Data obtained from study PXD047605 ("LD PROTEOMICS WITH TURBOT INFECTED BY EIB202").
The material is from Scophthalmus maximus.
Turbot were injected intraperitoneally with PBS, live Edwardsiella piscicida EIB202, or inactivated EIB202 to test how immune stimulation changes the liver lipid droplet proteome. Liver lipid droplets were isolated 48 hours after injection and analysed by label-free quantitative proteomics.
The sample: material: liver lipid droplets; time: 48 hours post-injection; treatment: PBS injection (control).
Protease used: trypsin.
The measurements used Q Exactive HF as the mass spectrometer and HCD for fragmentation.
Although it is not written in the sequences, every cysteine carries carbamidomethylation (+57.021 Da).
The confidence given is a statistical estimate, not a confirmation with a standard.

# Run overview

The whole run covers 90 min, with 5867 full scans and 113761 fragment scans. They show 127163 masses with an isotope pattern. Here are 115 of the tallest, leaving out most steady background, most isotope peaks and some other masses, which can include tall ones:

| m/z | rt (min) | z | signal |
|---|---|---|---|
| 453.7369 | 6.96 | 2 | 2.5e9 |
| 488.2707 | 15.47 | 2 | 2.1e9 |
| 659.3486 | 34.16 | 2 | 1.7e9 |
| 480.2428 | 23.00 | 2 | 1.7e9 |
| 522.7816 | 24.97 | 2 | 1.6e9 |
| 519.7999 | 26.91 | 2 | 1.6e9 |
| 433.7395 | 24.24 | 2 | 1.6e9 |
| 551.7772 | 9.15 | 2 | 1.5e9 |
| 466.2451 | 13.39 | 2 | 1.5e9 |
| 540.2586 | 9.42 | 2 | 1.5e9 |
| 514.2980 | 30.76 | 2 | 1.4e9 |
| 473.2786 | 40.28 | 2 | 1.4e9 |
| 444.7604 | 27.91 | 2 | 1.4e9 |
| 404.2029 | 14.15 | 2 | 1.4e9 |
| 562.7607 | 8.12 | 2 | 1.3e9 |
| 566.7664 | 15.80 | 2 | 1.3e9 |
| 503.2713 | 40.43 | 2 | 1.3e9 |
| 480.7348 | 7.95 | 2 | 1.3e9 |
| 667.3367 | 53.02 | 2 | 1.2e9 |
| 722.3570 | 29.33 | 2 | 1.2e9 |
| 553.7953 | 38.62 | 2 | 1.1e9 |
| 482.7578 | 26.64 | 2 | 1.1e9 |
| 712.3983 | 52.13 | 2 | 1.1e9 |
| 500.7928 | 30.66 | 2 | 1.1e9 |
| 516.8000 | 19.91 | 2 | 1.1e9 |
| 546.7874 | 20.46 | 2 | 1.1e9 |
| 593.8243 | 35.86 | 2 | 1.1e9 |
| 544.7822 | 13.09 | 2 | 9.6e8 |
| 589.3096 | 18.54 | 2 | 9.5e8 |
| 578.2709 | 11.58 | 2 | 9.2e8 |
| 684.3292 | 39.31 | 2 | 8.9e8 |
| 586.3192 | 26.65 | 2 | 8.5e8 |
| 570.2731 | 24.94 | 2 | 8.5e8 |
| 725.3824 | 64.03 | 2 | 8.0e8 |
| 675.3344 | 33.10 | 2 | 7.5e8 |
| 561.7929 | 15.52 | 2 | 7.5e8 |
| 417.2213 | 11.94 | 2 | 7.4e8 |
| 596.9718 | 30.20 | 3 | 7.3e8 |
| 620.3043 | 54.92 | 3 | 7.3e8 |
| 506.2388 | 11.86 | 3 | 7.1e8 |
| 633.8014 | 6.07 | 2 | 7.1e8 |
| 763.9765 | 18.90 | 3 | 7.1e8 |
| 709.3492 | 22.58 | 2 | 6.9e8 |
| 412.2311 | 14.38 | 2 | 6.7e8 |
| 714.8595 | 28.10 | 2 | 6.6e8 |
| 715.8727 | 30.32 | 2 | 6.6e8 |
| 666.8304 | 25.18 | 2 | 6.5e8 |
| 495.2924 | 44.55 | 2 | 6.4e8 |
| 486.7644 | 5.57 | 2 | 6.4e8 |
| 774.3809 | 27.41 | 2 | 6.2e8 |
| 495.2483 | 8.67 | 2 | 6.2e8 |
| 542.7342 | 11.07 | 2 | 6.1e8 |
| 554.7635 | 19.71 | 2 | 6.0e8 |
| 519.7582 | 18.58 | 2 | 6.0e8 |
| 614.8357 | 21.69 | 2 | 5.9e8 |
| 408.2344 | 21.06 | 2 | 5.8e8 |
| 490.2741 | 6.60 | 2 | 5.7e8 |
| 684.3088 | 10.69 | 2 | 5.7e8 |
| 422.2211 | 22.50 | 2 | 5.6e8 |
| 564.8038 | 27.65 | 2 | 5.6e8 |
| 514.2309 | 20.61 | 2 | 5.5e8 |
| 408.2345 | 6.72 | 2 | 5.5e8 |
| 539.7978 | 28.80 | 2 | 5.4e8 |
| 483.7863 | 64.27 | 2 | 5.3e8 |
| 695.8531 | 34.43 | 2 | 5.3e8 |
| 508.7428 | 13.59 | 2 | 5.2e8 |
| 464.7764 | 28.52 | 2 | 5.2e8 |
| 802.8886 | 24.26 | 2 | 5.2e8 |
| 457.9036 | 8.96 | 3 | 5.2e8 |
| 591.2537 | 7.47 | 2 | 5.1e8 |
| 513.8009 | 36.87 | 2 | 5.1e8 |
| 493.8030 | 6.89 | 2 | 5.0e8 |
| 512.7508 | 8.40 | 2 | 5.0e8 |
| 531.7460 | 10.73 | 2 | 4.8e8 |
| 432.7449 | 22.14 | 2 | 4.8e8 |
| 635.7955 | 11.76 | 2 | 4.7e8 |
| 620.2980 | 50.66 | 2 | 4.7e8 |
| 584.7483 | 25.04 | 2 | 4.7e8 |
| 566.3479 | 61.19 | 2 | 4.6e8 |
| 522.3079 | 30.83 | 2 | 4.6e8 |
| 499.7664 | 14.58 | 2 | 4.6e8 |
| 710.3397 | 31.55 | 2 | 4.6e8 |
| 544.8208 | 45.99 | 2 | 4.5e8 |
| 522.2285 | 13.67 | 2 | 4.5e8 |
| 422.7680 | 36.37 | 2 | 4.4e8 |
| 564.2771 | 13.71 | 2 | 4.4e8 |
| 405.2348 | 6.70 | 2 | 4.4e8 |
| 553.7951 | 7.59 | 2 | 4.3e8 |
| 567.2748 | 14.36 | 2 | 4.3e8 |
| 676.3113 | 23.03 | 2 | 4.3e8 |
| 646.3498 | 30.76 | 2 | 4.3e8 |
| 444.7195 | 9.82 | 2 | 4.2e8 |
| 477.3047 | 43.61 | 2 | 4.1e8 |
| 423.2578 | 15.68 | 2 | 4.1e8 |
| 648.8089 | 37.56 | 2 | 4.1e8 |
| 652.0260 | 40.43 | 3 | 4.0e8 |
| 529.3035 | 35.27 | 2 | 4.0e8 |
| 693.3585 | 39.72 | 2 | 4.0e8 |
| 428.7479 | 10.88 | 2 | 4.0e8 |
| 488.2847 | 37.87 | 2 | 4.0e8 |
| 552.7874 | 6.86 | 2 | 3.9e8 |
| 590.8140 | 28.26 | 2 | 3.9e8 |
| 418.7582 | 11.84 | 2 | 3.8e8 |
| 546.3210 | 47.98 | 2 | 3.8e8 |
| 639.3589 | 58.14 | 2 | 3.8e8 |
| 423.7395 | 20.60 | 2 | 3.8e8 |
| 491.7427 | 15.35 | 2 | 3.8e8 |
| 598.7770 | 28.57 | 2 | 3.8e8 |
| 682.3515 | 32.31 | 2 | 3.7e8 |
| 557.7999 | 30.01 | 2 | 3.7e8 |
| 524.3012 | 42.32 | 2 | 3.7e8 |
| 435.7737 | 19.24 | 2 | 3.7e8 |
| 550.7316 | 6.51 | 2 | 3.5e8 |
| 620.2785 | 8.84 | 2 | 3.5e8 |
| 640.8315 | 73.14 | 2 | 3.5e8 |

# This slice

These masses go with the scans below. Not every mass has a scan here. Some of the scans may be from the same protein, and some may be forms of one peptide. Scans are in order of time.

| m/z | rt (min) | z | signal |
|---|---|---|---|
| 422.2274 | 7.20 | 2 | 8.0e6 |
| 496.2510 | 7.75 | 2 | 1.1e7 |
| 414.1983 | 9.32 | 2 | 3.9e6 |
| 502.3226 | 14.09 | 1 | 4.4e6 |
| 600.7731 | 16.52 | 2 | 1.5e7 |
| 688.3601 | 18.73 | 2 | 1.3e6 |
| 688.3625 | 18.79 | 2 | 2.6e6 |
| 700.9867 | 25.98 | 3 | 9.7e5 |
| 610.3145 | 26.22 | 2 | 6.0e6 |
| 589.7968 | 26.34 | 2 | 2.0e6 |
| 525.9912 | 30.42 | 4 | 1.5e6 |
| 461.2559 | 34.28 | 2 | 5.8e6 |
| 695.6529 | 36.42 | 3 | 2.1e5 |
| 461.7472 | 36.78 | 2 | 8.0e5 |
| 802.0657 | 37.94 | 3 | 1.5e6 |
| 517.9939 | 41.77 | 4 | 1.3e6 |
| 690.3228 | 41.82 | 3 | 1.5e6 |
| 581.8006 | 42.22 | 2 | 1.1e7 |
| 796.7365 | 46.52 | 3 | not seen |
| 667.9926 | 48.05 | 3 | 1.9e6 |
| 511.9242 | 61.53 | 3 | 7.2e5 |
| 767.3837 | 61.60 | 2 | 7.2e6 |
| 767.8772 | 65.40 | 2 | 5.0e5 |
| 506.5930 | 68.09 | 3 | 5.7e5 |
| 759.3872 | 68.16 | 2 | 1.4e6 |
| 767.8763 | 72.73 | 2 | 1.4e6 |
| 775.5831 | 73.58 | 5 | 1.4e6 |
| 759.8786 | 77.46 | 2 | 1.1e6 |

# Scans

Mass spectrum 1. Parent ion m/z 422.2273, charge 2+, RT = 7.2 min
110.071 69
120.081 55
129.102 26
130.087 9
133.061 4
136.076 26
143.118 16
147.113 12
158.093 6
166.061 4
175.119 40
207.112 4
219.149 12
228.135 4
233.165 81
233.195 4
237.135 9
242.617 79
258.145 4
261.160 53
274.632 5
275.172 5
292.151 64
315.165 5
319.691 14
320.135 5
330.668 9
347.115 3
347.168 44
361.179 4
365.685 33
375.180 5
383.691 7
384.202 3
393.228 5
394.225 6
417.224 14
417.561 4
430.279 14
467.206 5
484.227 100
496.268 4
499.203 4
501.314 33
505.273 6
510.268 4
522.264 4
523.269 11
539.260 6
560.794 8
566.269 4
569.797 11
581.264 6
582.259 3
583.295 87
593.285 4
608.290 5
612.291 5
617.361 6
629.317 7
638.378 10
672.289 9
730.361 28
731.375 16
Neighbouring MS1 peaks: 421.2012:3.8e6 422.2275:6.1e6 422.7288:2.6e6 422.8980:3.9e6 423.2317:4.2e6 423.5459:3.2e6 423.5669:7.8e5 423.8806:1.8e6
Peak assignments: y1 +R at 175.119, y3 +GD at 347.168, y4 +H at 484.227, y4 2+ at 242.617, y5 +V at 583.295, y5 2+ at 292.151, y6 +F at 730.361, y6 2+ at 365.685, b2 +LF at 261.160, y1-NH3 at 158.093, y5-NH3 at 566.269, a2 at 233.165, int VH at 237.135, int FVH at 384.202, immonium H at 110.071, immonium F at 120.081
Interpretation: LFVHGDR
Match confidence: 98%
From: Protein disulfide-isomerase (pdia2, A0A8D2ZKW6)
Probably co-isolated: KEEELHAALAR (3+), giving b2 at 258.145, y4 at 430.279, y5 at 501.314, b5 at 629.317, y6 at 638.378

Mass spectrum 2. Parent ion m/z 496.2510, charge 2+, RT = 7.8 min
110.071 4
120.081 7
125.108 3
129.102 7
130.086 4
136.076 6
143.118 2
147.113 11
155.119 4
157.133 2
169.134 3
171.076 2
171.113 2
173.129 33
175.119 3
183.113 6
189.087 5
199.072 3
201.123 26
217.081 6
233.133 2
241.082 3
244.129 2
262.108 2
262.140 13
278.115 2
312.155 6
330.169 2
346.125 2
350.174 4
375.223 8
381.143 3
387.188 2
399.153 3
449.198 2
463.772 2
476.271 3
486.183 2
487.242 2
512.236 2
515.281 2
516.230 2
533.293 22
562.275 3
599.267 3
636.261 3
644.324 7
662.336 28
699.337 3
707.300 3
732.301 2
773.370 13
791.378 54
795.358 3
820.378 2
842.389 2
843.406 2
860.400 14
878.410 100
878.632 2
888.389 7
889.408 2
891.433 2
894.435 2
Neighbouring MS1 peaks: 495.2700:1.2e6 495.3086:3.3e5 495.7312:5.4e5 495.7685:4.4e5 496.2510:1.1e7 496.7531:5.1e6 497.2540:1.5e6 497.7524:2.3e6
Peak assignments: y1 +K at 147.113, y2 +D at 262.140, y3 +L at 375.223, y4 +T at 476.271, y5 +G at 533.293, y6 +E at 662.336, y7 +E at 791.378, y8 +S at 878.410, b2 +LS at 201.123, b3 +E at 330.169, b5 +EG at 516.230, y1-H2O at 129.102, y1-NH3 at 130.086, y2-H2O at 244.129, y5-H2O at 515.281, y6-H2O at 644.324, y7-H2O at 773.370, y7-H2O 2+ at 387.188, y8-H2O at 860.400, b2-H2O at 183.113, b3-H2O at 312.155, b6-H2O at 599.267, a2 at 173.129, precursor-H2O 2+ at 487.242, int SE-CO at 189.087, int SE-H2O at 199.072, int SE at 217.081, int SEE at 346.125
Interpretation: LSEEGTLDK
Match confidence: 99%
From: Protein disulfide-isomerase (pdia2, A0A8D2ZKW6)

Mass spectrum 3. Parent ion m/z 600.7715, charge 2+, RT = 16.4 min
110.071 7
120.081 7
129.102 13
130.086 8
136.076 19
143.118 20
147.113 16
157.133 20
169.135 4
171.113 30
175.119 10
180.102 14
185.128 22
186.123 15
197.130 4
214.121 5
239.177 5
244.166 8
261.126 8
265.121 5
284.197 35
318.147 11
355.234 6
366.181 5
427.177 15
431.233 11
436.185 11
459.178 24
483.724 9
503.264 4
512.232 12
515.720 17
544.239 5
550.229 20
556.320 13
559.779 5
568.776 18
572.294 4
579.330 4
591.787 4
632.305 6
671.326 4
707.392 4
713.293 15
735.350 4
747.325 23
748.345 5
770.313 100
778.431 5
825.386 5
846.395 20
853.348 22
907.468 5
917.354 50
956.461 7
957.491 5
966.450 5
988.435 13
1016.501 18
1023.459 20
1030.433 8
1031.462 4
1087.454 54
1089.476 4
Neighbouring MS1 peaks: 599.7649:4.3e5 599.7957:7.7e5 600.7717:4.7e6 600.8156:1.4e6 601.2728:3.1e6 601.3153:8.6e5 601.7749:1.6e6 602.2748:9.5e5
Peak assignments: y1 +K at 147.113, y3 +CE at 436.185, y4 +N at 550.229, y5 +Y at 713.293, y6 +G at 770.313, y7 +M(ox) at 917.354, y7 2+ at 459.178, y8 +L at 1030.433, y8 2+ at 515.720, y9 +G at 1087.454, b2 +IG at 171.113, b3 +L at 284.197, b4 +M(ox) at 431.233, y1-H2O at 129.102, y1-NH3 at 130.086, y7-CH4SO at 853.348, y7-CH4SO 2+ at 427.177, y8-CH4SO 2+ at 483.724, y9-CH4SO at 1023.459, a2 at 143.118, precursor-CH4SO 2+ at 568.776, int LM(ox) at 261.126, int GLM(ox) at 318.147, immonium Y at 136.076
Interpretation: IGLM(ox)GYNCEK
Match confidence: 99%
From: Alanine--glyoxylate aminotransferase (SMAX5B_005787, A0A2U9BJZ0)

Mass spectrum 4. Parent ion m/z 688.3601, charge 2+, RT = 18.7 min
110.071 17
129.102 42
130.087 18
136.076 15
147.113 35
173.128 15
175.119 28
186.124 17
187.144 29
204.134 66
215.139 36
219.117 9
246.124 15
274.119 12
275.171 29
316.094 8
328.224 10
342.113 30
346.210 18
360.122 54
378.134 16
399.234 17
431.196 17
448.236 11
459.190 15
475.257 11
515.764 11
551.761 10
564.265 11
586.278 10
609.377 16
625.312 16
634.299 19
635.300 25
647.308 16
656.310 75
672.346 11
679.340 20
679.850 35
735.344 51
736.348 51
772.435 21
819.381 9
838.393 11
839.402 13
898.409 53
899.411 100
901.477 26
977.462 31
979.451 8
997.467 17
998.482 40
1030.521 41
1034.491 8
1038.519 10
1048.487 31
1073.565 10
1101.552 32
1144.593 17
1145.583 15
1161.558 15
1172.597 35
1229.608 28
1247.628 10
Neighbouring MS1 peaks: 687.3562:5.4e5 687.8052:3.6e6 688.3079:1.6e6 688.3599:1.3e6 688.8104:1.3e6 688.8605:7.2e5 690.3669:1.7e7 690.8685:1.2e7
Peak assignments: y1 +K at 147.113, y2 +G at 204.134, y3 +A at 275.171, y4 +A at 346.210, y5 +E at 475.257, b3 +RLE at 399.234, b5 +PL at 609.377, b6 +Y at 772.435, b7 +E at 901.477, b8 +E at 1030.521, b8 2+ at 515.764, b9 +A at 1101.552, b10 +A at 1172.597, b11 +G at 1229.608, y1-H2O at 129.102, y1-NH3 at 130.087, y2-H2O at 186.124, y6-H2O at 586.278, a9 at 1073.565, a10 at 1144.593, precursor-NH3 2+ at 679.850, immonium Y at 136.076
Interpretation: RLEPLYEEAAGK
Match confidence: 90%
From: Protein disulfide-isomerase (pdia2, A0A8D2ZKW6)

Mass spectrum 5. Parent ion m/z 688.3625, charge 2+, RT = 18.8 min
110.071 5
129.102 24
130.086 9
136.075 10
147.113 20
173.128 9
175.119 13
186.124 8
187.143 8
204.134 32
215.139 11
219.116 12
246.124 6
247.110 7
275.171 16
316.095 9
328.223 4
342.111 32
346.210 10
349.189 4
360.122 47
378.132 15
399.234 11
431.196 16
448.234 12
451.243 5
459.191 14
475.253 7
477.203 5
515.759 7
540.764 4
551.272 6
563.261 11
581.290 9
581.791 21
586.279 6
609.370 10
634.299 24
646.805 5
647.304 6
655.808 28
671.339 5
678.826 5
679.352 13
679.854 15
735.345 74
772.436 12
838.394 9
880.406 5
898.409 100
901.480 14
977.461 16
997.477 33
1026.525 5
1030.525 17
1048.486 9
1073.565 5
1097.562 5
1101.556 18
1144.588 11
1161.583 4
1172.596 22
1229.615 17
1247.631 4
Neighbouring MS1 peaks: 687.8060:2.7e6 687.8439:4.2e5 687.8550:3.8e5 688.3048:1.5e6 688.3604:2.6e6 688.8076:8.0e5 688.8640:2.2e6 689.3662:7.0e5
Same precursor as scan 4 and at about the same time. Shared peaks include scan 4's b9, b10, b11, y1, y2, y3, y4 and y5.
Peak assignments: y1 +K at 147.113, y2 +G at 204.134, y3 +A at 275.171, y4 +A at 346.210, y5 +E at 475.253, b3 +RLE at 399.234, b5 +PL at 609.370, b6 +Y at 772.436, b7 +E at 901.480, b7 2+ at 451.243, b8 +E at 1030.525, b8 2+ at 515.759, b9 +A at 1101.556, b10 +A at 1172.596, b11 +G at 1229.615, y1-H2O at 129.102, y1-NH3 at 130.086, y2-H2O at 186.124, y6-H2O at 586.279, a9 at 1073.565, precursor-H2O 2+ at 679.352, precursor-NH3 2+ at 679.854, immonium Y at 136.075
Interpretation: RLEPLYEEAAGK
Match confidence: 99%
From: Protein disulfide-isomerase (pdia2, A0A8D2ZKW6)

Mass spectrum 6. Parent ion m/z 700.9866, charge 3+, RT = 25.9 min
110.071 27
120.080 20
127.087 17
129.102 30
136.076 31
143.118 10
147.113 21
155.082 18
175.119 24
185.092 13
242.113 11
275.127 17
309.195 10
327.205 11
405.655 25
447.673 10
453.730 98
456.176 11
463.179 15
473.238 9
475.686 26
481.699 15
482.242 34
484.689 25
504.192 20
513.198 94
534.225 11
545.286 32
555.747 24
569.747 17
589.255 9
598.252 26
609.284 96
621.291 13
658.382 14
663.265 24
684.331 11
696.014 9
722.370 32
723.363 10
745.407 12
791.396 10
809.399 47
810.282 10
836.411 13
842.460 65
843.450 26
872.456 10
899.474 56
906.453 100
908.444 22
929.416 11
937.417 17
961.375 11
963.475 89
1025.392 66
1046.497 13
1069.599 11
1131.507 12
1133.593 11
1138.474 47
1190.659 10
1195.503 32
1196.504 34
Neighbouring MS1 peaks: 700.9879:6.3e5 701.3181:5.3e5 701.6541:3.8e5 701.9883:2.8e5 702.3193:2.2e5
Peak assignments: y1 +R at 175.119, y5 at 609.284, y6 +I at 722.370, y7 +S at 809.399, y8 +P at 906.453, y8 2+ at 453.730, y9 +G at 963.475, y9 2+ at 482.242, b2 +HH at 275.127, b4 +QM at 534.225, b5 +E at 663.265, b6 2+ +M(ox) at 405.655, b7 2+ +T at 456.176, b8 2+ +G at 484.689, b9 +G at 1025.392, b9 2+ at 513.198, b10 +L at 1138.474, b10 2+ at 569.747, b11 +G at 1195.503, b11 2+ at 598.252, y5-CH4SO at 545.286, y7-CH4SO at 745.407, y7-H2O at 791.396, y8-CH4SO at 842.460, y9-CH4SO at 899.474, y9-H2O 2+ at 473.238, b8-H2O 2+ at 475.686, b9-H2O 2+ at 504.192, b11-H2O 2+ at 589.255, int GP-CO at 127.087, int GP at 155.082, int PS at 185.092, int GPS at 242.113, immonium H at 110.071, b11 isotope at 1196.504
Interpretation: HHQMEM(ox)TGGLGPSIGMVM(ox)R
Match confidence: 55%
Alternatives: HHQMEM(ox)TGGLGPSIGM(ox)VMR [40%]
From: Alanine--glyoxylate aminotransferase (SMAX5B_005787, A0A2U9BJZ0)

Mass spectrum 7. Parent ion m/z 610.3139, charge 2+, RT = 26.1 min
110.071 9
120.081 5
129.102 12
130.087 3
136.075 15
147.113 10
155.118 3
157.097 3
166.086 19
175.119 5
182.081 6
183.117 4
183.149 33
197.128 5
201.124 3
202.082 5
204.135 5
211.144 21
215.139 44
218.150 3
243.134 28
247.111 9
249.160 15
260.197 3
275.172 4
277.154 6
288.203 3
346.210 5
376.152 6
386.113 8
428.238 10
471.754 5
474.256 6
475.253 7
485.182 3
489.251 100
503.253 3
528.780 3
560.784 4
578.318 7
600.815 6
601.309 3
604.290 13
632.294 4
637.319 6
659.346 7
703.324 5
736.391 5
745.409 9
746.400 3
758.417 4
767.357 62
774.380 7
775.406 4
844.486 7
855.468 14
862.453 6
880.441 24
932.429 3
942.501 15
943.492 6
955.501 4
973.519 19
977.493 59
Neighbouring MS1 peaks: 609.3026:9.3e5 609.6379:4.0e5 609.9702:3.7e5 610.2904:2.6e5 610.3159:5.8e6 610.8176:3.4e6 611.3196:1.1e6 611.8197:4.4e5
Against scan 4, this peptide measures about 156.09 Da lighter. Recurring here: scan 4's y1, y2, y3, y4 and y5.
Peak assignments: y1 +K at 147.113, y2 +G at 204.135, y3 +A at 275.172, y4 +A at 346.210, y5 +E at 475.253, y6 +E at 604.290, y7 +Y at 767.357, y8 +L at 880.441, y9 +P at 977.493, y9 2+ at 489.251, b2 +LE at 243.134, y1-H2O at 129.102, y1-NH3 at 130.087, a2 at 215.139, precursor-H2O 2+ at 601.309, int PL-CO at 183.149, int PL at 211.144, int LY-CO at 249.160, int LY at 277.154, int EPLY at 503.253, int PLYEE at 632.294, immonium Y at 136.075
Interpretation: LEPLYEEAAGK
Match confidence: 99%
From: Protein disulfide-isomerase (pdia2, A0A8D2ZKW6)

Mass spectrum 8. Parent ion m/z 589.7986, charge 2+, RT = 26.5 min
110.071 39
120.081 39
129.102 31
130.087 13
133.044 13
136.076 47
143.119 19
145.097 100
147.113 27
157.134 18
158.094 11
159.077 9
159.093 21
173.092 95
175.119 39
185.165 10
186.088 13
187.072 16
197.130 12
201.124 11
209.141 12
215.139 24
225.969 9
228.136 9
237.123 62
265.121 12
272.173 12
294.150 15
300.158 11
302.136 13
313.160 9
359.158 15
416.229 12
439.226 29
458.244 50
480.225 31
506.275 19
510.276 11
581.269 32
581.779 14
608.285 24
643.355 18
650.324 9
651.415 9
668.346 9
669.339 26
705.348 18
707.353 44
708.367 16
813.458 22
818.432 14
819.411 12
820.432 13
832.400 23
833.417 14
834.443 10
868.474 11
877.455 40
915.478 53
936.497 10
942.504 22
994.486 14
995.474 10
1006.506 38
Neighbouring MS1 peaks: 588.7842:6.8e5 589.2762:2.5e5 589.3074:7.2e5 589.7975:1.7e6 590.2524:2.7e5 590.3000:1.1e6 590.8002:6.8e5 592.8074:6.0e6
Peak assignments: y1 +K at 147.113, y2 +M(ox) at 294.150, y3 +W at 480.225, y4 +Q at 608.285, y5 +V at 707.353, y6 +I at 820.432, y7 +G at 877.455, y7 2+ at 439.226, y8 +E at 1006.506, b2 +TA at 173.092, b3 +E at 302.136, b4 +G at 359.158, y1-H2O at 129.102, y1-NH3 at 130.087, y3-CH4SO at 416.229, y5-CH4SO at 643.355, y7-CH4SO at 813.458, y8-CH4SO at 942.504, a2 at 145.097, immonium W at 159.093
Interpretation: TAEGIVQWM(ox)K
Match confidence: 99%
From: Protein disulfide-isomerase (pdia2, A0A8D2ZKW6)

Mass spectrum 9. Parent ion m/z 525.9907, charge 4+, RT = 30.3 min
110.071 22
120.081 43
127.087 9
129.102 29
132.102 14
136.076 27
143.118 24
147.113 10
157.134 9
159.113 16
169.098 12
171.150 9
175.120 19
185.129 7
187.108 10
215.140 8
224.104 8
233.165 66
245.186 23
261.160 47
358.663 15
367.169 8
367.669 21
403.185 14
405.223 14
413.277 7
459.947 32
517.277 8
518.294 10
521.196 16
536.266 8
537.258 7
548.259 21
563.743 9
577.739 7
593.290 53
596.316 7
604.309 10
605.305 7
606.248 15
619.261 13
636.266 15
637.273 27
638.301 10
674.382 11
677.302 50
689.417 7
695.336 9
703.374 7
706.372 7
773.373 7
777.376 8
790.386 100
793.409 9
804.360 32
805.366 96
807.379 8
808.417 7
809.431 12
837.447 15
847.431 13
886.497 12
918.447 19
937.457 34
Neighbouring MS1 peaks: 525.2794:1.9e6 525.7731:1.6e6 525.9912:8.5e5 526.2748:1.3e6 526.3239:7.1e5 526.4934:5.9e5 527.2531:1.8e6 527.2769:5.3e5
Peak assignments: y1 +R at 175.120, y3 +VM at 405.223, y4 +M at 536.266, y5 +G at 593.290, y6 +I at 706.372, y7 +S at 793.409, b3 +HHQ at 403.185, b9 2+ at 521.196, b10 2+ +L at 577.739, b11 2+ +G at 606.248, immonium H at 110.071
Interpretation: HHQM(ox)EM(ox)TGGLGPSIGMVMR
Match confidence: 90%
From: Alanine--glyoxylate aminotransferase (SMAX5B_005787, A0A2U9BJZ0)

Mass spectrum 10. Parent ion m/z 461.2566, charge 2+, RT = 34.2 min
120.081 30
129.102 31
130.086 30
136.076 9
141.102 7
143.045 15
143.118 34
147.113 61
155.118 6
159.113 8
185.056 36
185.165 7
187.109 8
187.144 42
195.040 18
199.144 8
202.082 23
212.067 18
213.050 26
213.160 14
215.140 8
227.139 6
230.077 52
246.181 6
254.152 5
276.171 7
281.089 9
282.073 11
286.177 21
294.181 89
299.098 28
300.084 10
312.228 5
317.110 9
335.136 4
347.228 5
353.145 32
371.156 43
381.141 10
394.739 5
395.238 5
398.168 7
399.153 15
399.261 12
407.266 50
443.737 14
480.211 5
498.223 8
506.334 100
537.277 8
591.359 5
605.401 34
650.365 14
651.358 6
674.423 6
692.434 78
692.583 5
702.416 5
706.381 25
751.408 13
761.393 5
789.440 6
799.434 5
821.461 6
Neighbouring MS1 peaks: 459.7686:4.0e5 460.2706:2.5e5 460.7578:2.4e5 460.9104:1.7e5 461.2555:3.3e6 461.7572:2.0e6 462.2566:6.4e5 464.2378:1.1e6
Peak assignments: y1 +K at 147.113, y2 +F at 294.181, y3 +L at 407.266, y4 +V at 506.334, y5 +V at 605.401, y6 +S at 692.434, b2 +DN at 230.077, b3 +S at 317.110, y1-H2O at 129.102, y1-NH3 at 130.086, y2-H2O at 276.171, y6-H2O at 674.423, y7-H2O 2+ at 394.739, b2-H2O at 212.067, b2-NH3 at 213.050, b3-H2O at 299.098, b3-NH3 at 300.084, b4-H2O at 398.168, b4-NH3 at 399.153, b5-NH3 at 498.223, a2 at 202.082, int SV-CO at 159.113, int VL-CO at 185.165, int SV at 187.109, int VV at 199.144, int VL at 213.160, int SVV at 286.177, int VVL at 312.228, int SVVL at 399.261, immonium F at 120.081
Interpretation: DNSVVLFK
Match confidence: 99%
From: Protein disulfide-isomerase (pdia2, A0A8D2ZKW6)

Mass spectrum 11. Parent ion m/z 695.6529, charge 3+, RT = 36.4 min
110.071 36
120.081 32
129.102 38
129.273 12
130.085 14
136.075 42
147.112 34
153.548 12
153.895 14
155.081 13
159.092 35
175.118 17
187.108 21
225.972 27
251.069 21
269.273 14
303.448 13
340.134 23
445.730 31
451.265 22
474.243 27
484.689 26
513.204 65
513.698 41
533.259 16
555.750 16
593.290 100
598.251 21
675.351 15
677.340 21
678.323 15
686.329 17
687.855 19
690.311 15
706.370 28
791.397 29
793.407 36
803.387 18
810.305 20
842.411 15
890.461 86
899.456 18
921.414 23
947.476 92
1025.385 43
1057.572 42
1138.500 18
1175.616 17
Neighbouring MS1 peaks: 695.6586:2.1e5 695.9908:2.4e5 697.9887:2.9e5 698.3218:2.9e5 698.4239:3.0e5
Relative to scan 9, the neutral mass is about 16.00 Da lighter. The peaks in common include that scan's y1, y5, y6 and y7. Moved by the same mass, divided by the ion's charge: scan 9's b9 2+ to 513.204, b11 2+ to 598.251.
Peak assignments: y1 +R at 175.118, y5 at 593.290, y6 +I at 706.370, y7 +S at 793.407, y8 +P at 890.461, y8 2+ at 445.730, y9 +G at 947.476, y9 2+ at 474.243, b5 2+ at 340.134, b6 +M at 810.305, b8 2+ +TG at 484.689, b9 +G at 1025.385, b9 2+ at 513.204, b11 2+ +LG at 598.251, int GP at 155.081, immonium H at 110.071
Interpretation: HHQM(ox)EMTGGLGPSIGMVMR
Match confidence: 90%
Alternatives: HHQMEM(ox)TGGLGPSIGMVMR [10%]
From: Alanine--glyoxylate aminotransferase (SMAX5B_005787, A0A2U9BJZ0)

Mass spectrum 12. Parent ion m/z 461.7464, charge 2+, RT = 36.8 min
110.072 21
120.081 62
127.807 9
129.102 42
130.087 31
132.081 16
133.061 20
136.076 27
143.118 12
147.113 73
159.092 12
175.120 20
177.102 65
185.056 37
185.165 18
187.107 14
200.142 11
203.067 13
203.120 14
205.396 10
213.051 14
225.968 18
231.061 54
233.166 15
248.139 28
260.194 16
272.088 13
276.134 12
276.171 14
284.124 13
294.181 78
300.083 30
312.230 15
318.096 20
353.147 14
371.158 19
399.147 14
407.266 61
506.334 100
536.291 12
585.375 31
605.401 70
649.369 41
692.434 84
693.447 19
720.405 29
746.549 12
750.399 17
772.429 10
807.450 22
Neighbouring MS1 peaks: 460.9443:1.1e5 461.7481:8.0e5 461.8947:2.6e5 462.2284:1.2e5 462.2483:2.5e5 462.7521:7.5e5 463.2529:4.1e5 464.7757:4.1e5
Against scan 10, this peptide measures about 0.98 Da heavier. Recurring here: that scan's y1, y2, y3, y4, y5 and y6. Shifted by that mass: that scan's b2 to 231.061, b3 to 318.096.
Peak assignments: y1 +K at 147.113, y2 +F at 294.181, y3 +L at 407.266, y4 +V at 506.334, y5 +V at 605.401, y6 +S at 692.434, b2 +DN(deam) at 231.061, b3 +S at 318.096, y1-H2O at 129.102, y1-NH3 at 130.087, y2-H2O at 276.171, b2-H2O at 213.051, b3-H2O at 300.083, b4-H2O at 399.147, a2 at 203.067, int SV at 187.107, int VVL at 312.230, immonium F at 120.081
Interpretation: DN(deam)SVVLFK
Match confidence: 98%
From: Protein disulfide-isomerase (pdia2, A0A8D2ZKW6)

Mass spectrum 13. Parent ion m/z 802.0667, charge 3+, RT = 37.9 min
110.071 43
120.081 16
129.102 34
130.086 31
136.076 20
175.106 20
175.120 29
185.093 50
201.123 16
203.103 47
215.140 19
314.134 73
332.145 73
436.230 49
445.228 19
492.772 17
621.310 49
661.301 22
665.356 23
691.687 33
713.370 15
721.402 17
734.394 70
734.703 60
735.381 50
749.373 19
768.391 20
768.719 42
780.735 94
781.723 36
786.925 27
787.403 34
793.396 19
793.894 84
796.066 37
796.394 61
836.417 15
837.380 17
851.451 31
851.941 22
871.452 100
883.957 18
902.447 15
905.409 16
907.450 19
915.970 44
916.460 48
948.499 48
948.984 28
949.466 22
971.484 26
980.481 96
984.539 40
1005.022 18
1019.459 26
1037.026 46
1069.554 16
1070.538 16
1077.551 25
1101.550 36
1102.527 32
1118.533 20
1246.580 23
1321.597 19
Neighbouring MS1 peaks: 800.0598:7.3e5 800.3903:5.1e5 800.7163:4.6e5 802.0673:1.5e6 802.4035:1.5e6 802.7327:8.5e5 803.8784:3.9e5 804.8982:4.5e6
Peak assignments: y1 +R at 175.120, y5 at 621.310, y6 +I at 734.394, y7 +H at 871.452, y7 2+ at 436.230, y8 +L at 984.539, y8 2+ at 492.772, y11 2+ +VM(ox)V at 665.356, y13 2+ +KD at 786.925, y14 2+ +E at 851.451, y15 2+ +E at 915.970, y16 2+ +E at 980.481, y17 2+ +I at 1037.026, y17 3+ at 691.687, y18 2+ +E at 1101.550, y18 3+ at 734.703, b2 +TT at 203.103, b3 +E at 332.145, b4 +I at 445.228, b11 at 1321.597, b11 2+ at 661.301, b16 2+ at 949.466, y15-CH4SO 2+ at 883.957, y15-NH3 2+ at 907.450, y16-H2O 2+ at 971.484, y17-CH4SO 2+ at 1005.022, y18-CH4SO 2+ at 1069.554, b2-H2O at 185.093, b3-H2O at 314.134, a2 at 175.106, precursor-CH4SO 3+ at 780.735, precursor-H2O 3+ at 796.066, precursor-NH3 3+ at 796.394, immonium H at 110.071, immonium F at 120.081
Interpretation: TTEIEEEKDVM(ox)VLHINNFAR
Match confidence: 99%
From: Protein disulfide-isomerase (pdia2, A0A8D2ZKW6)

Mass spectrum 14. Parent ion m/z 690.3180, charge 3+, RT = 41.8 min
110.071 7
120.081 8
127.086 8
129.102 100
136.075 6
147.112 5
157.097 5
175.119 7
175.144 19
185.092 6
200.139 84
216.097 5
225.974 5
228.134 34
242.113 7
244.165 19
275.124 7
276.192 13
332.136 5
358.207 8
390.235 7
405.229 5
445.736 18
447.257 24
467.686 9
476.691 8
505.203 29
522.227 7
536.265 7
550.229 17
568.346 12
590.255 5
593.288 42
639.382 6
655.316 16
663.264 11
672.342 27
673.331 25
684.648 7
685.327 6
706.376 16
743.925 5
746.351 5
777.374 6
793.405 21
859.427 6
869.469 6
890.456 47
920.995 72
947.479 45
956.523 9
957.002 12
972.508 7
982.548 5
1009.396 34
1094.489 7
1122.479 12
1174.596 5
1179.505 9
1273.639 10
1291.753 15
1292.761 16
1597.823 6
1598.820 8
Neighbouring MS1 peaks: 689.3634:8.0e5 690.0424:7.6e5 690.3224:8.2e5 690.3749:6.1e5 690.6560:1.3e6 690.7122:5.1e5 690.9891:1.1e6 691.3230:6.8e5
Relative to scan 11, this peptide measures about 16.00 Da lighter. The peaks in common include scan 11's y1, y5, y6, y7, y8, y8 2+ and y9. Shifted by that mass, divided by the ion's charge: scan 11's b5 2+ to 332.136, b8 2+ to 476.691, b9 to 1009.396, b9 2+ to 505.203, b11 2+ to 590.255.
Peak assignments: y1 +R at 175.119, y3 +VM at 405.229, y4 +M at 536.265, y5 +G at 593.288, y6 +I at 706.376, y7 +S at 793.405, y8 +P at 890.456, y8 2+ at 445.736, y9 +G at 947.479, y12 +GGL at 1174.596, b2 +HH at 275.124, b5 +QME at 663.264, b5 2+ at 332.136, b8 2+ +MTG at 476.691, b9 +G at 1009.396, b9 2+ at 505.203, b10 +L at 1122.479, b11 +G at 1179.505, b11 2+ at 590.255, b8-H2O 2+ at 467.686, a10 at 1094.489, precursor-NH3 3+ at 684.648, int TGG at 216.097, int GGL at 228.134, int GPS at 242.113, immonium H at 110.071
Interpretation: HHQMEMTGGLGPSIGMVMR
Match confidence: 90%
From: Alanine--glyoxylate aminotransferase (SMAX5B_005787, A0A2U9BJZ0)

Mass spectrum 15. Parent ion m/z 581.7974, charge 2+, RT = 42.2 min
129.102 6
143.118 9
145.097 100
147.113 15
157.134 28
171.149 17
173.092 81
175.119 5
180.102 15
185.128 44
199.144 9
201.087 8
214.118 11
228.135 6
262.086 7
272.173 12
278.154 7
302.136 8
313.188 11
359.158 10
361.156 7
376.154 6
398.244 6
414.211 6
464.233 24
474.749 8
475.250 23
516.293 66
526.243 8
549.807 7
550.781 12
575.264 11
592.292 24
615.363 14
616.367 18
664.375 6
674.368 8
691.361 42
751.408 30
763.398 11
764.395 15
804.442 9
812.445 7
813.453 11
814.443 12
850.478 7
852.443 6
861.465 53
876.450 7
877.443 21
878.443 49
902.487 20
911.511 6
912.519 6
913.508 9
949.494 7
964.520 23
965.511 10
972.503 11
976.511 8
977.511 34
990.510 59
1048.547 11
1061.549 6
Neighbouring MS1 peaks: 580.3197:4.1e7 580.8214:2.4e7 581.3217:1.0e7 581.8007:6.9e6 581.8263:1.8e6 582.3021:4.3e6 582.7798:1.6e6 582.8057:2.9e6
Against scan 8, this peptide measures about 16.00 Da lighter. Recurring here: scan 8's b2, b3, b4 and y1. Shifted by that mass: that scan's y2 to 278.154, y3 to 464.233, y4 to 592.292, y5 to 691.361, y6 to 804.442.
Peak assignments: y1 +K at 147.113, y2 +M at 278.154, y3 +W at 464.233, y4 +Q at 592.292, y5 +V at 691.361, y6 +I at 804.442, y7 +G at 861.465, y8 +E at 990.510, y9 +A at 1061.549, b2 +TA at 173.092, b3 +E at 302.136, b4 +G at 359.158, y1-H2O at 129.102, y4-NH3 at 575.264, y8-H2O at 972.503, a2 at 145.097, int AE at 201.087, int VQ at 228.135, int GIVQ at 398.244
Interpretation: TAEGIVQWMK
Match confidence: 99%
From: Protein disulfide-isomerase (pdia2, A0A8D2ZKW6)
Probably co-isolated: VVNVSSFVGVR (2+), giving y1 at 175.119, b2 at 199.144, b3 at 313.188, y6 at 664.375, y7 at 751.408, y8 at 850.478, y9 at 964.520

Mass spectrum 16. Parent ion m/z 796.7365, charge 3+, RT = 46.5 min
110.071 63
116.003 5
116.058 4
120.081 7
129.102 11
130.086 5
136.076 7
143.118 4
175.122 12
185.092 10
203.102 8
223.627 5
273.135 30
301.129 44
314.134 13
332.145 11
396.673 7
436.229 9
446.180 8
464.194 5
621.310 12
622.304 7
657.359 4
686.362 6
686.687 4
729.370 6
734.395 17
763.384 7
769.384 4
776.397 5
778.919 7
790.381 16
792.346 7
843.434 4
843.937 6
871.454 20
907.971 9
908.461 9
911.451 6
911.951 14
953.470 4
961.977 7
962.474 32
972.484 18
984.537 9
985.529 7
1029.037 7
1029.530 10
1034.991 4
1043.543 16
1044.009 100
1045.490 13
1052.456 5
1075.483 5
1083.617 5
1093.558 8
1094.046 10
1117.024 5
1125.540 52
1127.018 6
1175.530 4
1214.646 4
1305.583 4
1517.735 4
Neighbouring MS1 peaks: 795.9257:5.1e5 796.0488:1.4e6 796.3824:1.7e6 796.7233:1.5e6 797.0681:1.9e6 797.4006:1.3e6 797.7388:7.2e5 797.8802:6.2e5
Compared with scan 13, the neutral mass is about 15.99 Da lighter. The peaks in common include scan 13's b2, b3, y1, y5, y6, y7, y7 2+ and y8. Moved by the same mass, divided by the ion's charge: that scan's b11 to 1305.583, y11 2+ to 657.359, y13 2+ to 778.919, y15 2+ to 907.971, y16 2+ to 972.484.
Peak assignments: y1 +R at 175.122, y5 at 621.310, y6 +I at 734.395, y7 +H at 871.454, y7 2+ at 436.229, y8 +L at 984.537, y9 +V at 1083.617, y10 +M at 1214.646, y11 2+ +V at 657.359, y13 2+ +KD at 778.919, y14 2+ +E at 843.434, y15 2+ +E at 907.971, y16 2+ +E at 972.484, y17 2+ +I at 1029.037, y18 2+ +E at 1093.558, y18 3+ at 729.370, b2 +TT at 203.102, b3 +E at 332.145, b9 at 1075.483, b11 +VM at 1305.583, b13 +VL at 1517.735, b2-H2O at 185.092, b3-H2O at 314.134, immonium H at 110.071, immonium F at 120.081, y14 2+ isotope at 843.937, y17 2+ isotope at 1029.530
Interpretation: TTEIEEEKDVMVLHINNFAR
Match confidence: 99%
From: Protein disulfide-isomerase (pdia2, A0A8D2ZKW6)

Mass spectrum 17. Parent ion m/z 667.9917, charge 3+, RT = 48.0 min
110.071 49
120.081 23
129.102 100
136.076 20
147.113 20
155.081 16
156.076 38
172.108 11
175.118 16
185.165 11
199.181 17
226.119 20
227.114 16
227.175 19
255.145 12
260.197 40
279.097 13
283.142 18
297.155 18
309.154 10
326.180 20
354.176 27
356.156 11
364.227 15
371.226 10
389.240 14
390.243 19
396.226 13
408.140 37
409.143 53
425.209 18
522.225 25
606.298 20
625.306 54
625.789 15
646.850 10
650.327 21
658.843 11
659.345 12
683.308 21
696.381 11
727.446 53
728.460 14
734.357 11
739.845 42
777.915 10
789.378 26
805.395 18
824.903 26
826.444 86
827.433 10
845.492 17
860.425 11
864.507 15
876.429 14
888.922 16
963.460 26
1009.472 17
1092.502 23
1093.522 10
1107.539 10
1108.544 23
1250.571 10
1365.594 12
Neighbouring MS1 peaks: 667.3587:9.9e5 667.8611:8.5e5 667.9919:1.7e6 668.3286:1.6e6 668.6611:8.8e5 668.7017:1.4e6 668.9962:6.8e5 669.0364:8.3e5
Peak assignments: y1 +H at 156.076, y2 +A at 227.114, y3 +E at 356.156, y5 +HI at 606.298, y6 +Q at 734.357, y7 +A at 805.395, y8 +A at 876.429, y9 +S at 963.460, y10 +E at 1092.502, y12 +SA at 1250.571, y12 2+ at 625.789, y13 +D at 1365.594, y13 2+ at 683.308, y14 2+ +L at 739.845, y15 2+ +V at 789.378, y16 2+ +A at 824.903, y17 2+ +A at 860.425, y18 2+ +G at 888.922, y19 3+ +P at 625.306, b3 +AGP at 226.119, b4 +G at 283.142, b5 +A at 354.176, b6 +A at 425.209, a4 at 255.145, a5 at 326.180, int PGAA at 297.155, int PGAAV at 396.226, immonium H at 110.071
Interpretation: AGPGAAVLDSAESAAQHIEAH
Match confidence: 99%
From: Protein disulfide-isomerase (pdia2, A0A8D2ZKW6)

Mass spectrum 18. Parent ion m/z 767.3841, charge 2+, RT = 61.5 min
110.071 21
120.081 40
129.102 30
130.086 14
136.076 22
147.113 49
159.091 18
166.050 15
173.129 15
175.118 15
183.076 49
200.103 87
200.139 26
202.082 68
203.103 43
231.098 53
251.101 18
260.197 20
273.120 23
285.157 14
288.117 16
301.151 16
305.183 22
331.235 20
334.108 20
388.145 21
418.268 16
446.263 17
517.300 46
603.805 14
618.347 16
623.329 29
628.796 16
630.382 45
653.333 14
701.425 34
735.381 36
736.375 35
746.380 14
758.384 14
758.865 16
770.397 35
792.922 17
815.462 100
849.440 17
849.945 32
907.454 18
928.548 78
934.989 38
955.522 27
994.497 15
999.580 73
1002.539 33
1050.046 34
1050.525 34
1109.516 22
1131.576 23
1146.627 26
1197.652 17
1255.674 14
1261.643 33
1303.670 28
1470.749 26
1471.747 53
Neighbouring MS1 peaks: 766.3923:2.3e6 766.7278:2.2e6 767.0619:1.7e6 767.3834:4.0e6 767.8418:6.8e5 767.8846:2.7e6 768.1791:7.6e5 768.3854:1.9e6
Peak assignments: y1 +K at 147.113, y2 +L at 260.197, y3 +A at 331.235, y4 +D at 446.263, y5 +A at 517.300, y6 +L at 630.382, y7 +A at 701.425, y8 +N at 815.462, y9 +L at 928.548, y10 +A at 999.580, y11 +M(ox) at 1146.627, y12 +D at 1261.643, b2 +SN at 202.082, b3 +A at 273.120, b4 +D at 388.145, y1-H2O at 129.102, y1-NH3 at 130.086, y12-CH4SO at 1197.652, precursor-CH4SO 2+ at 735.381, precursor-H2O 2+ at 758.384, precursor-NH3 2+ at 758.865, int ADM(ox) at 334.108
Interpretation: SNADM(ox)ALNALADALK
Match confidence: 99%
From: Alanine--glyoxylate aminotransferase (SMAX5B_005787, A0A2U9BJZ0)
Probably co-isolated: AQTEGINISEDALSHLAEIGTK (3+), giving b2 at 200.103, b3 at 301.151, y3 at 305.183, y4 at 418.268, y6 at 618.347, y9 at 955.522, y14 at 1470.749

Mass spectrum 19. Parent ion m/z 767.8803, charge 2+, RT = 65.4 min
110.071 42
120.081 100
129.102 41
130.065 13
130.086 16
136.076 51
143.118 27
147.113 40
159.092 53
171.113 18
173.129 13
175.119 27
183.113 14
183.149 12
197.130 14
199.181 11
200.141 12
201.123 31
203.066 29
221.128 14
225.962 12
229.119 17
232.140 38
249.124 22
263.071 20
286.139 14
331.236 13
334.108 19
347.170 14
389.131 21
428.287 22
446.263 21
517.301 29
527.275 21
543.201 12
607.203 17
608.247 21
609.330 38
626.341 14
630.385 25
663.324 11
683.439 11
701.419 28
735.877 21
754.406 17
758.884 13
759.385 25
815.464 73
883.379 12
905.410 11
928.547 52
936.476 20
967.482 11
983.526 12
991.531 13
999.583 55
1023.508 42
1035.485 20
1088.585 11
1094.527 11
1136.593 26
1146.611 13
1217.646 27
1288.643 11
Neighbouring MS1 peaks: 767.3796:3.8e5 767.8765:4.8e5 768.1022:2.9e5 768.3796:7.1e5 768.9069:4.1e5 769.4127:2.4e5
Against scan 18, the neutral mass is about 0.99 Da heavier. Recurring here: scan 18's y4, y5, y6, y7, y8, y9, y10 and y11. Moved by the same mass: scan 18's b4 to 389.131.
Peak assignments: y1 +K at 147.113, y3 +AL at 331.236, y4 +D at 446.263, y5 +A at 517.301, y6 +L at 630.385, y7 +A at 701.419, y8 +N at 815.464, y9 +L at 928.547, y10 +A at 999.583, y11 +M(ox) at 1146.611, b2 +SN(deam) at 203.066, b4 +AD at 389.131, b6 +M(ox)A at 607.203, y1-H2O at 129.102, y1-NH3 at 130.086, b6-CH4SO at 543.201, precursor-CH4SO 2+ at 735.877, int ADM(ox) at 334.108
Interpretation: SN(deam)ADM(ox)ALNALADALK
Match confidence: 90%
From: Alanine--glyoxylate aminotransferase (SMAX5B_005787, A0A2U9BJZ0)

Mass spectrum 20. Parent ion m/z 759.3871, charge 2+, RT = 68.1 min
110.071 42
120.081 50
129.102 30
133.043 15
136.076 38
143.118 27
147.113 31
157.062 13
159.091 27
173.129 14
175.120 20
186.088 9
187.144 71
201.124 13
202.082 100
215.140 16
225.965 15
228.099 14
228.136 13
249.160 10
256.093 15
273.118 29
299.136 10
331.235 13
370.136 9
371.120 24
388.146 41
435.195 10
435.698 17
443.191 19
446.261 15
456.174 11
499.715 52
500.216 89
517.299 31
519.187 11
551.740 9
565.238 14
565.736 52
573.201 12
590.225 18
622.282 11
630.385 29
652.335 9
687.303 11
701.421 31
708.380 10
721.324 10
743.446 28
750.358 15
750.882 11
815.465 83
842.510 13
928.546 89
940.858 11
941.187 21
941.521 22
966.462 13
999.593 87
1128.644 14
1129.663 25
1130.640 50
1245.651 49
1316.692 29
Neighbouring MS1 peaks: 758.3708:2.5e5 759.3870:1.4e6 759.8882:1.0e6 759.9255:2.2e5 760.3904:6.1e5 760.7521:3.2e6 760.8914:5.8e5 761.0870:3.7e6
Against scan 18, the neutral mass is about 15.99 Da lighter. Recurring here: scan 18's y3, y4, y5, y6, y7, y8, y9 and y10. Shifted by that mass: that scan's y11 to 1130.640, y12 to 1245.651.
Peak assignments: y1 +K at 147.113, y3 +AL at 331.235, y4 +D at 446.261, y5 +A at 517.299, y6 +L at 630.385, y7 +A at 701.421, y8 +N at 815.465, y9 +L at 928.546, y10 +A at 999.593, y11 +M at 1130.640, y12 +D at 1245.651, y13 +A at 1316.692, b2 +SN at 202.082, b3 +A at 273.118, b4 +D at 388.146, b5 +M at 519.187, b6 +A at 590.225, y1-H2O at 129.102, b3-NH3 at 256.093, b4-H2O at 370.136, b4-NH3 at 371.120, b6-NH3 at 573.201, precursor-NH3 2+ at 750.882, int NA at 186.088, int LN at 228.136
Interpretation: SNADMALNALADALK
Match confidence: 99%
From: Alanine--glyoxylate aminotransferase (SMAX5B_005787, A0A2U9BJZ0)

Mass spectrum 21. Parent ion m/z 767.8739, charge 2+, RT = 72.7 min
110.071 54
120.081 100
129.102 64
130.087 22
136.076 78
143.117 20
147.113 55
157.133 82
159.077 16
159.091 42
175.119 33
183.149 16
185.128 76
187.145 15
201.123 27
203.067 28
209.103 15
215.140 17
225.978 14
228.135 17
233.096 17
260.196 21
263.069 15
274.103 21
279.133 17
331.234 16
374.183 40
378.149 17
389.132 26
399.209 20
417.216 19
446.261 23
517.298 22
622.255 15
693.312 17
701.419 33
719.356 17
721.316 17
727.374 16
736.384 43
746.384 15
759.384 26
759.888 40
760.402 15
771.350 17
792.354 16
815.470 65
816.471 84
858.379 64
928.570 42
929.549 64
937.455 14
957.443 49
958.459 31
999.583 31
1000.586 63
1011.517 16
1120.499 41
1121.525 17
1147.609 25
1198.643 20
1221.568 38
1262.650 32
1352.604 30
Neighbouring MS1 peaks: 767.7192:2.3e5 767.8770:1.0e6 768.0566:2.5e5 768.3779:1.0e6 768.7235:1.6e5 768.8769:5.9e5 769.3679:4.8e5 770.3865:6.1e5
The same precursor as scan 19, but 7 min later. The peaks in common include that scan's b4, y1, y3, y4, y5, y7, y8 and y10.
Peak assignments: y1 +K at 147.113, y2 +L at 260.196, y3 +A at 331.234, y4 +D at 446.261, y5 +A at 517.298, y7 +AL at 701.419, y8 +N at 815.470, y10 +AL at 999.583, b2 +SN(deam) at 203.067, b3 +A at 274.103, b4 +D at 389.132, y1-H2O at 129.102, y1-NH3 at 130.087
Interpretation: SN(deam)ADM(ox)ALNALADALK
Match confidence: 98%
From: Alanine--glyoxylate aminotransferase (SMAX5B_005787, A0A2U9BJZ0)

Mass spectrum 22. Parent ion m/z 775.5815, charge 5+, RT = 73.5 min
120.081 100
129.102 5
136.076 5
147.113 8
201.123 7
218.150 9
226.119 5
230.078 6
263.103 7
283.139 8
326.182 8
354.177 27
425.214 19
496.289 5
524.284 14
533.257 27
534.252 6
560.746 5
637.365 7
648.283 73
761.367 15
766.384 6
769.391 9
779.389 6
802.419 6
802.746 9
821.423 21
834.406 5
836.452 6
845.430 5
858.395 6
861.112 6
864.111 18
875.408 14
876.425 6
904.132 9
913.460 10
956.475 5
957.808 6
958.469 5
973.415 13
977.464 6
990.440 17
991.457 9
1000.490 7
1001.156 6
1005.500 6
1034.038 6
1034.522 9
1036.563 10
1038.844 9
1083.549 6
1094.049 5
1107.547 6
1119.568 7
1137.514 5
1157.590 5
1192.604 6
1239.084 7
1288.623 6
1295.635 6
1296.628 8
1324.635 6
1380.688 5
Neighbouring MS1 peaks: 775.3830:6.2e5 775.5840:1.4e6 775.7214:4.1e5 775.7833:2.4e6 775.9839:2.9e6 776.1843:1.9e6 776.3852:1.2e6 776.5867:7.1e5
Compared with scan 17, the neutral mass is about 1871.92 Da heavier. The peaks in common include scan 17's b3, b4, b5 and b6.
Peak assignments: y1 +K at 147.113, y2 +A at 218.150, y5 +GEE at 533.257, y6 +D at 648.283, y7 +L at 761.367, y8 +N at 875.408, y9 +D at 990.440, y10 +F at 1137.514, b3 +AGP at 226.119, b4 +G at 283.139, b5 +A at 354.177, b6 +A at 425.214, b7 +V at 524.284, b8 +L at 637.365, b27 3+ at 864.111, b30 3+ +FFD at 1000.490, y1-H2O at 129.102, y2-NH3 at 201.123, y8-NH3 at 858.395, y9-NH3 at 973.415, y10-NH3 2+ at 560.746, y18-H2O 2+ at 1005.500, b10-H2O at 821.423, a5 at 326.182, a7 at 496.289, int DN at 230.078, int FD at 263.103, immonium F at 120.081
Interpretation: AGPGAAVLDSAESAAQHIEAHHITVVGFFDNLDGEEAK
Match confidence: 90%
From: Protein disulfide-isomerase (pdia2, A0A8D2ZKW6)

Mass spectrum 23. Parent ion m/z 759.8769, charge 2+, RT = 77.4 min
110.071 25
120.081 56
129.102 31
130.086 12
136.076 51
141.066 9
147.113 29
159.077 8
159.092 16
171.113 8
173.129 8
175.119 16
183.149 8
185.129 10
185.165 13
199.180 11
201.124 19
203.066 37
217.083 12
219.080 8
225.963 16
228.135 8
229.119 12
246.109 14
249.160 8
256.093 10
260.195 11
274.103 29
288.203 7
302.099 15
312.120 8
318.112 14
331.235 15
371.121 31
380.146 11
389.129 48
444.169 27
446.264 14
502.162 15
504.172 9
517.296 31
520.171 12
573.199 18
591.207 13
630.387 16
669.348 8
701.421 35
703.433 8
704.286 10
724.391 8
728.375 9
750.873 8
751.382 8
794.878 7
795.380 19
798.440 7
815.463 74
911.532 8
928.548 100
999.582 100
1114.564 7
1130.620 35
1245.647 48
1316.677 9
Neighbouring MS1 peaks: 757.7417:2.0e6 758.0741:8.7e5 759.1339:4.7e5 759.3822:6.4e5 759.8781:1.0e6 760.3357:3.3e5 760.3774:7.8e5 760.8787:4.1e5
Compared with scan 20, this peptide measures about 0.98 Da heavier. Shared peaks include that scan's y6, y7, y8, y9, y10, y11, y12 and y13. Moved by the same mass: scan 20's b2 to 203.066, b3 to 274.103, b4 to 389.129, b5 to 520.171, b6 to 591.207.
Peak assignments: y1 +K at 147.113, y2 +L at 260.195, y3 +A at 331.235, y4 +D at 446.264, y5 +A at 517.296, y6 +L at 630.387, y7 +A at 701.421, y8 +N at 815.463, y9 +L at 928.548, y10 +A at 999.582, y11 +M at 1130.620, y12 +D at 1245.647, y13 +A at 1316.677, b2 +SN(deam) at 203.066, b3 +A at 274.103, b4 +D at 389.129, b5 +M at 520.171, b6 +A at 591.207, b7 +L at 704.286, y1-H2O at 129.102, y1-NH3 at 130.086, y8-NH3 at 798.440, y9-NH3 at 911.532, b3-H2O at 256.093, b4-H2O at 371.121, b5-H2O at 502.162, b6-H2O at 573.199, a3 at 246.109, precursor-H2O 2+ at 750.873, int AL at 185.129, int LN at 228.135, int N(deam)AD at 302.099, int ADM at 318.112
Interpretation: SN(deam)ADMALNALADALK
Match confidence: 95%
From: Alanine--glyoxylate aminotransferase (SMAX5B_005787, A0A2U9BJZ0)

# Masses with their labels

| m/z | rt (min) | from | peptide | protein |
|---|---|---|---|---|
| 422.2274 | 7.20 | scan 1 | LFVHGDR | pdia2 |
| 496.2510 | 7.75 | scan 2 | LSEEGTLDK | pdia2 |
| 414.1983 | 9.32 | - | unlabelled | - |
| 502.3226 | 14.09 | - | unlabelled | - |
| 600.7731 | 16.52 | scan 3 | IGLM(ox)GYNCEK | Alanine--glyoxylate aminotransferase (A0A2U9BJZ0) |
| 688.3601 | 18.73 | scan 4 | RLEPLYEEAAGK | pdia2 |
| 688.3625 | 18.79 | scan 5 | RLEPLYEEAAGK | pdia2 |
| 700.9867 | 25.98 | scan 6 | HHQMEM(ox)TGGLGPSIGMVM(ox)R (site uncertain) | Alanine--glyoxylate aminotransferase (A0A2U9BJZ0) |
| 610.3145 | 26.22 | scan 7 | LEPLYEEAAGK | pdia2 |
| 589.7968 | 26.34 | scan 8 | TAEGIVQWM(ox)K | pdia2 |
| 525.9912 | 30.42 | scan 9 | HHQM(ox)EM(ox)TGGLGPSIGMVMR | Alanine--glyoxylate aminotransferase (A0A2U9BJZ0) |
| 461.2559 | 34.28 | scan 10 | DNSVVLFK | pdia2 |
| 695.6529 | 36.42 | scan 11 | HHQM(ox)EMTGGLGPSIGMVMR (site uncertain) | Alanine--glyoxylate aminotransferase (A0A2U9BJZ0) |
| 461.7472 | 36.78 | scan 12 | DN(deam)SVVLFK | pdia2 |
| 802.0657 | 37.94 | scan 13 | TTEIEEEKDVM(ox)VLHINNFAR | pdia2 |
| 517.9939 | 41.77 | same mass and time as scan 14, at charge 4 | HHQMEMTGGLGPSIGMVMR | Alanine--glyoxylate aminotransferase (A0A2U9BJZ0) |
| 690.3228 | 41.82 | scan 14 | HHQMEMTGGLGPSIGMVMR | Alanine--glyoxylate aminotransferase (A0A2U9BJZ0) |
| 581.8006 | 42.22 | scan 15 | TAEGIVQWMK | pdia2 |
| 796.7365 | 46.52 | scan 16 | TTEIEEEKDVMVLHINNFAR | pdia2 |
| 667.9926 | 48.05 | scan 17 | AGPGAAVLDSAESAAQHIEAH | pdia2 |
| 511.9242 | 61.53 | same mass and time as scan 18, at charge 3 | SNADM(ox)ALNALADALK | Alanine--glyoxylate aminotransferase (A0A2U9BJZ0) |
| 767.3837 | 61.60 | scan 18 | SNADM(ox)ALNALADALK | Alanine--glyoxylate aminotransferase (A0A2U9BJZ0) |
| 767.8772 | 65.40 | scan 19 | SN(deam)ADM(ox)ALNALADALK | Alanine--glyoxylate aminotransferase (A0A2U9BJZ0) |
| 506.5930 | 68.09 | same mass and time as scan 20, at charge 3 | SNADMALNALADALK | Alanine--glyoxylate aminotransferase (A0A2U9BJZ0) |
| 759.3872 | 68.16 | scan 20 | SNADMALNALADALK | Alanine--glyoxylate aminotransferase (A0A2U9BJZ0) |
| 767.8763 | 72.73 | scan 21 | SN(deam)ADM(ox)ALNALADALK | Alanine--glyoxylate aminotransferase (A0A2U9BJZ0) |
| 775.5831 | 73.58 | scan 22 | AGPGAAVLDSAESAAQHIEAHHITVVGFFDNLDGEEAK | pdia2 |
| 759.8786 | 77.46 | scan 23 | SN(deam)ADMALNALADALK | Alanine--glyoxylate aminotransferase (A0A2U9BJZ0) |

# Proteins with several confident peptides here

- Scans 1, 2, 4, 5, 7, 8, 10, 12, 13, 15, 16, 17 and 22: 9 peptides of Protein disulfide-isomerase (pdia2, A0A8D2ZKW6). These scans cover residues 69-88, 110-121, 156-162, 173-182, 185-222, 252-259 and 270-278 of its 589 residues.
- Scans 3, 6, 9, 11, 14, 18, 19, 20, 21 and 23: 3 peptides of Alanine--glyoxylate aminotransferase (SMAX5B_005787, A0A2U9BJZ0). These scans cover residues 399-442 of its 449 residues.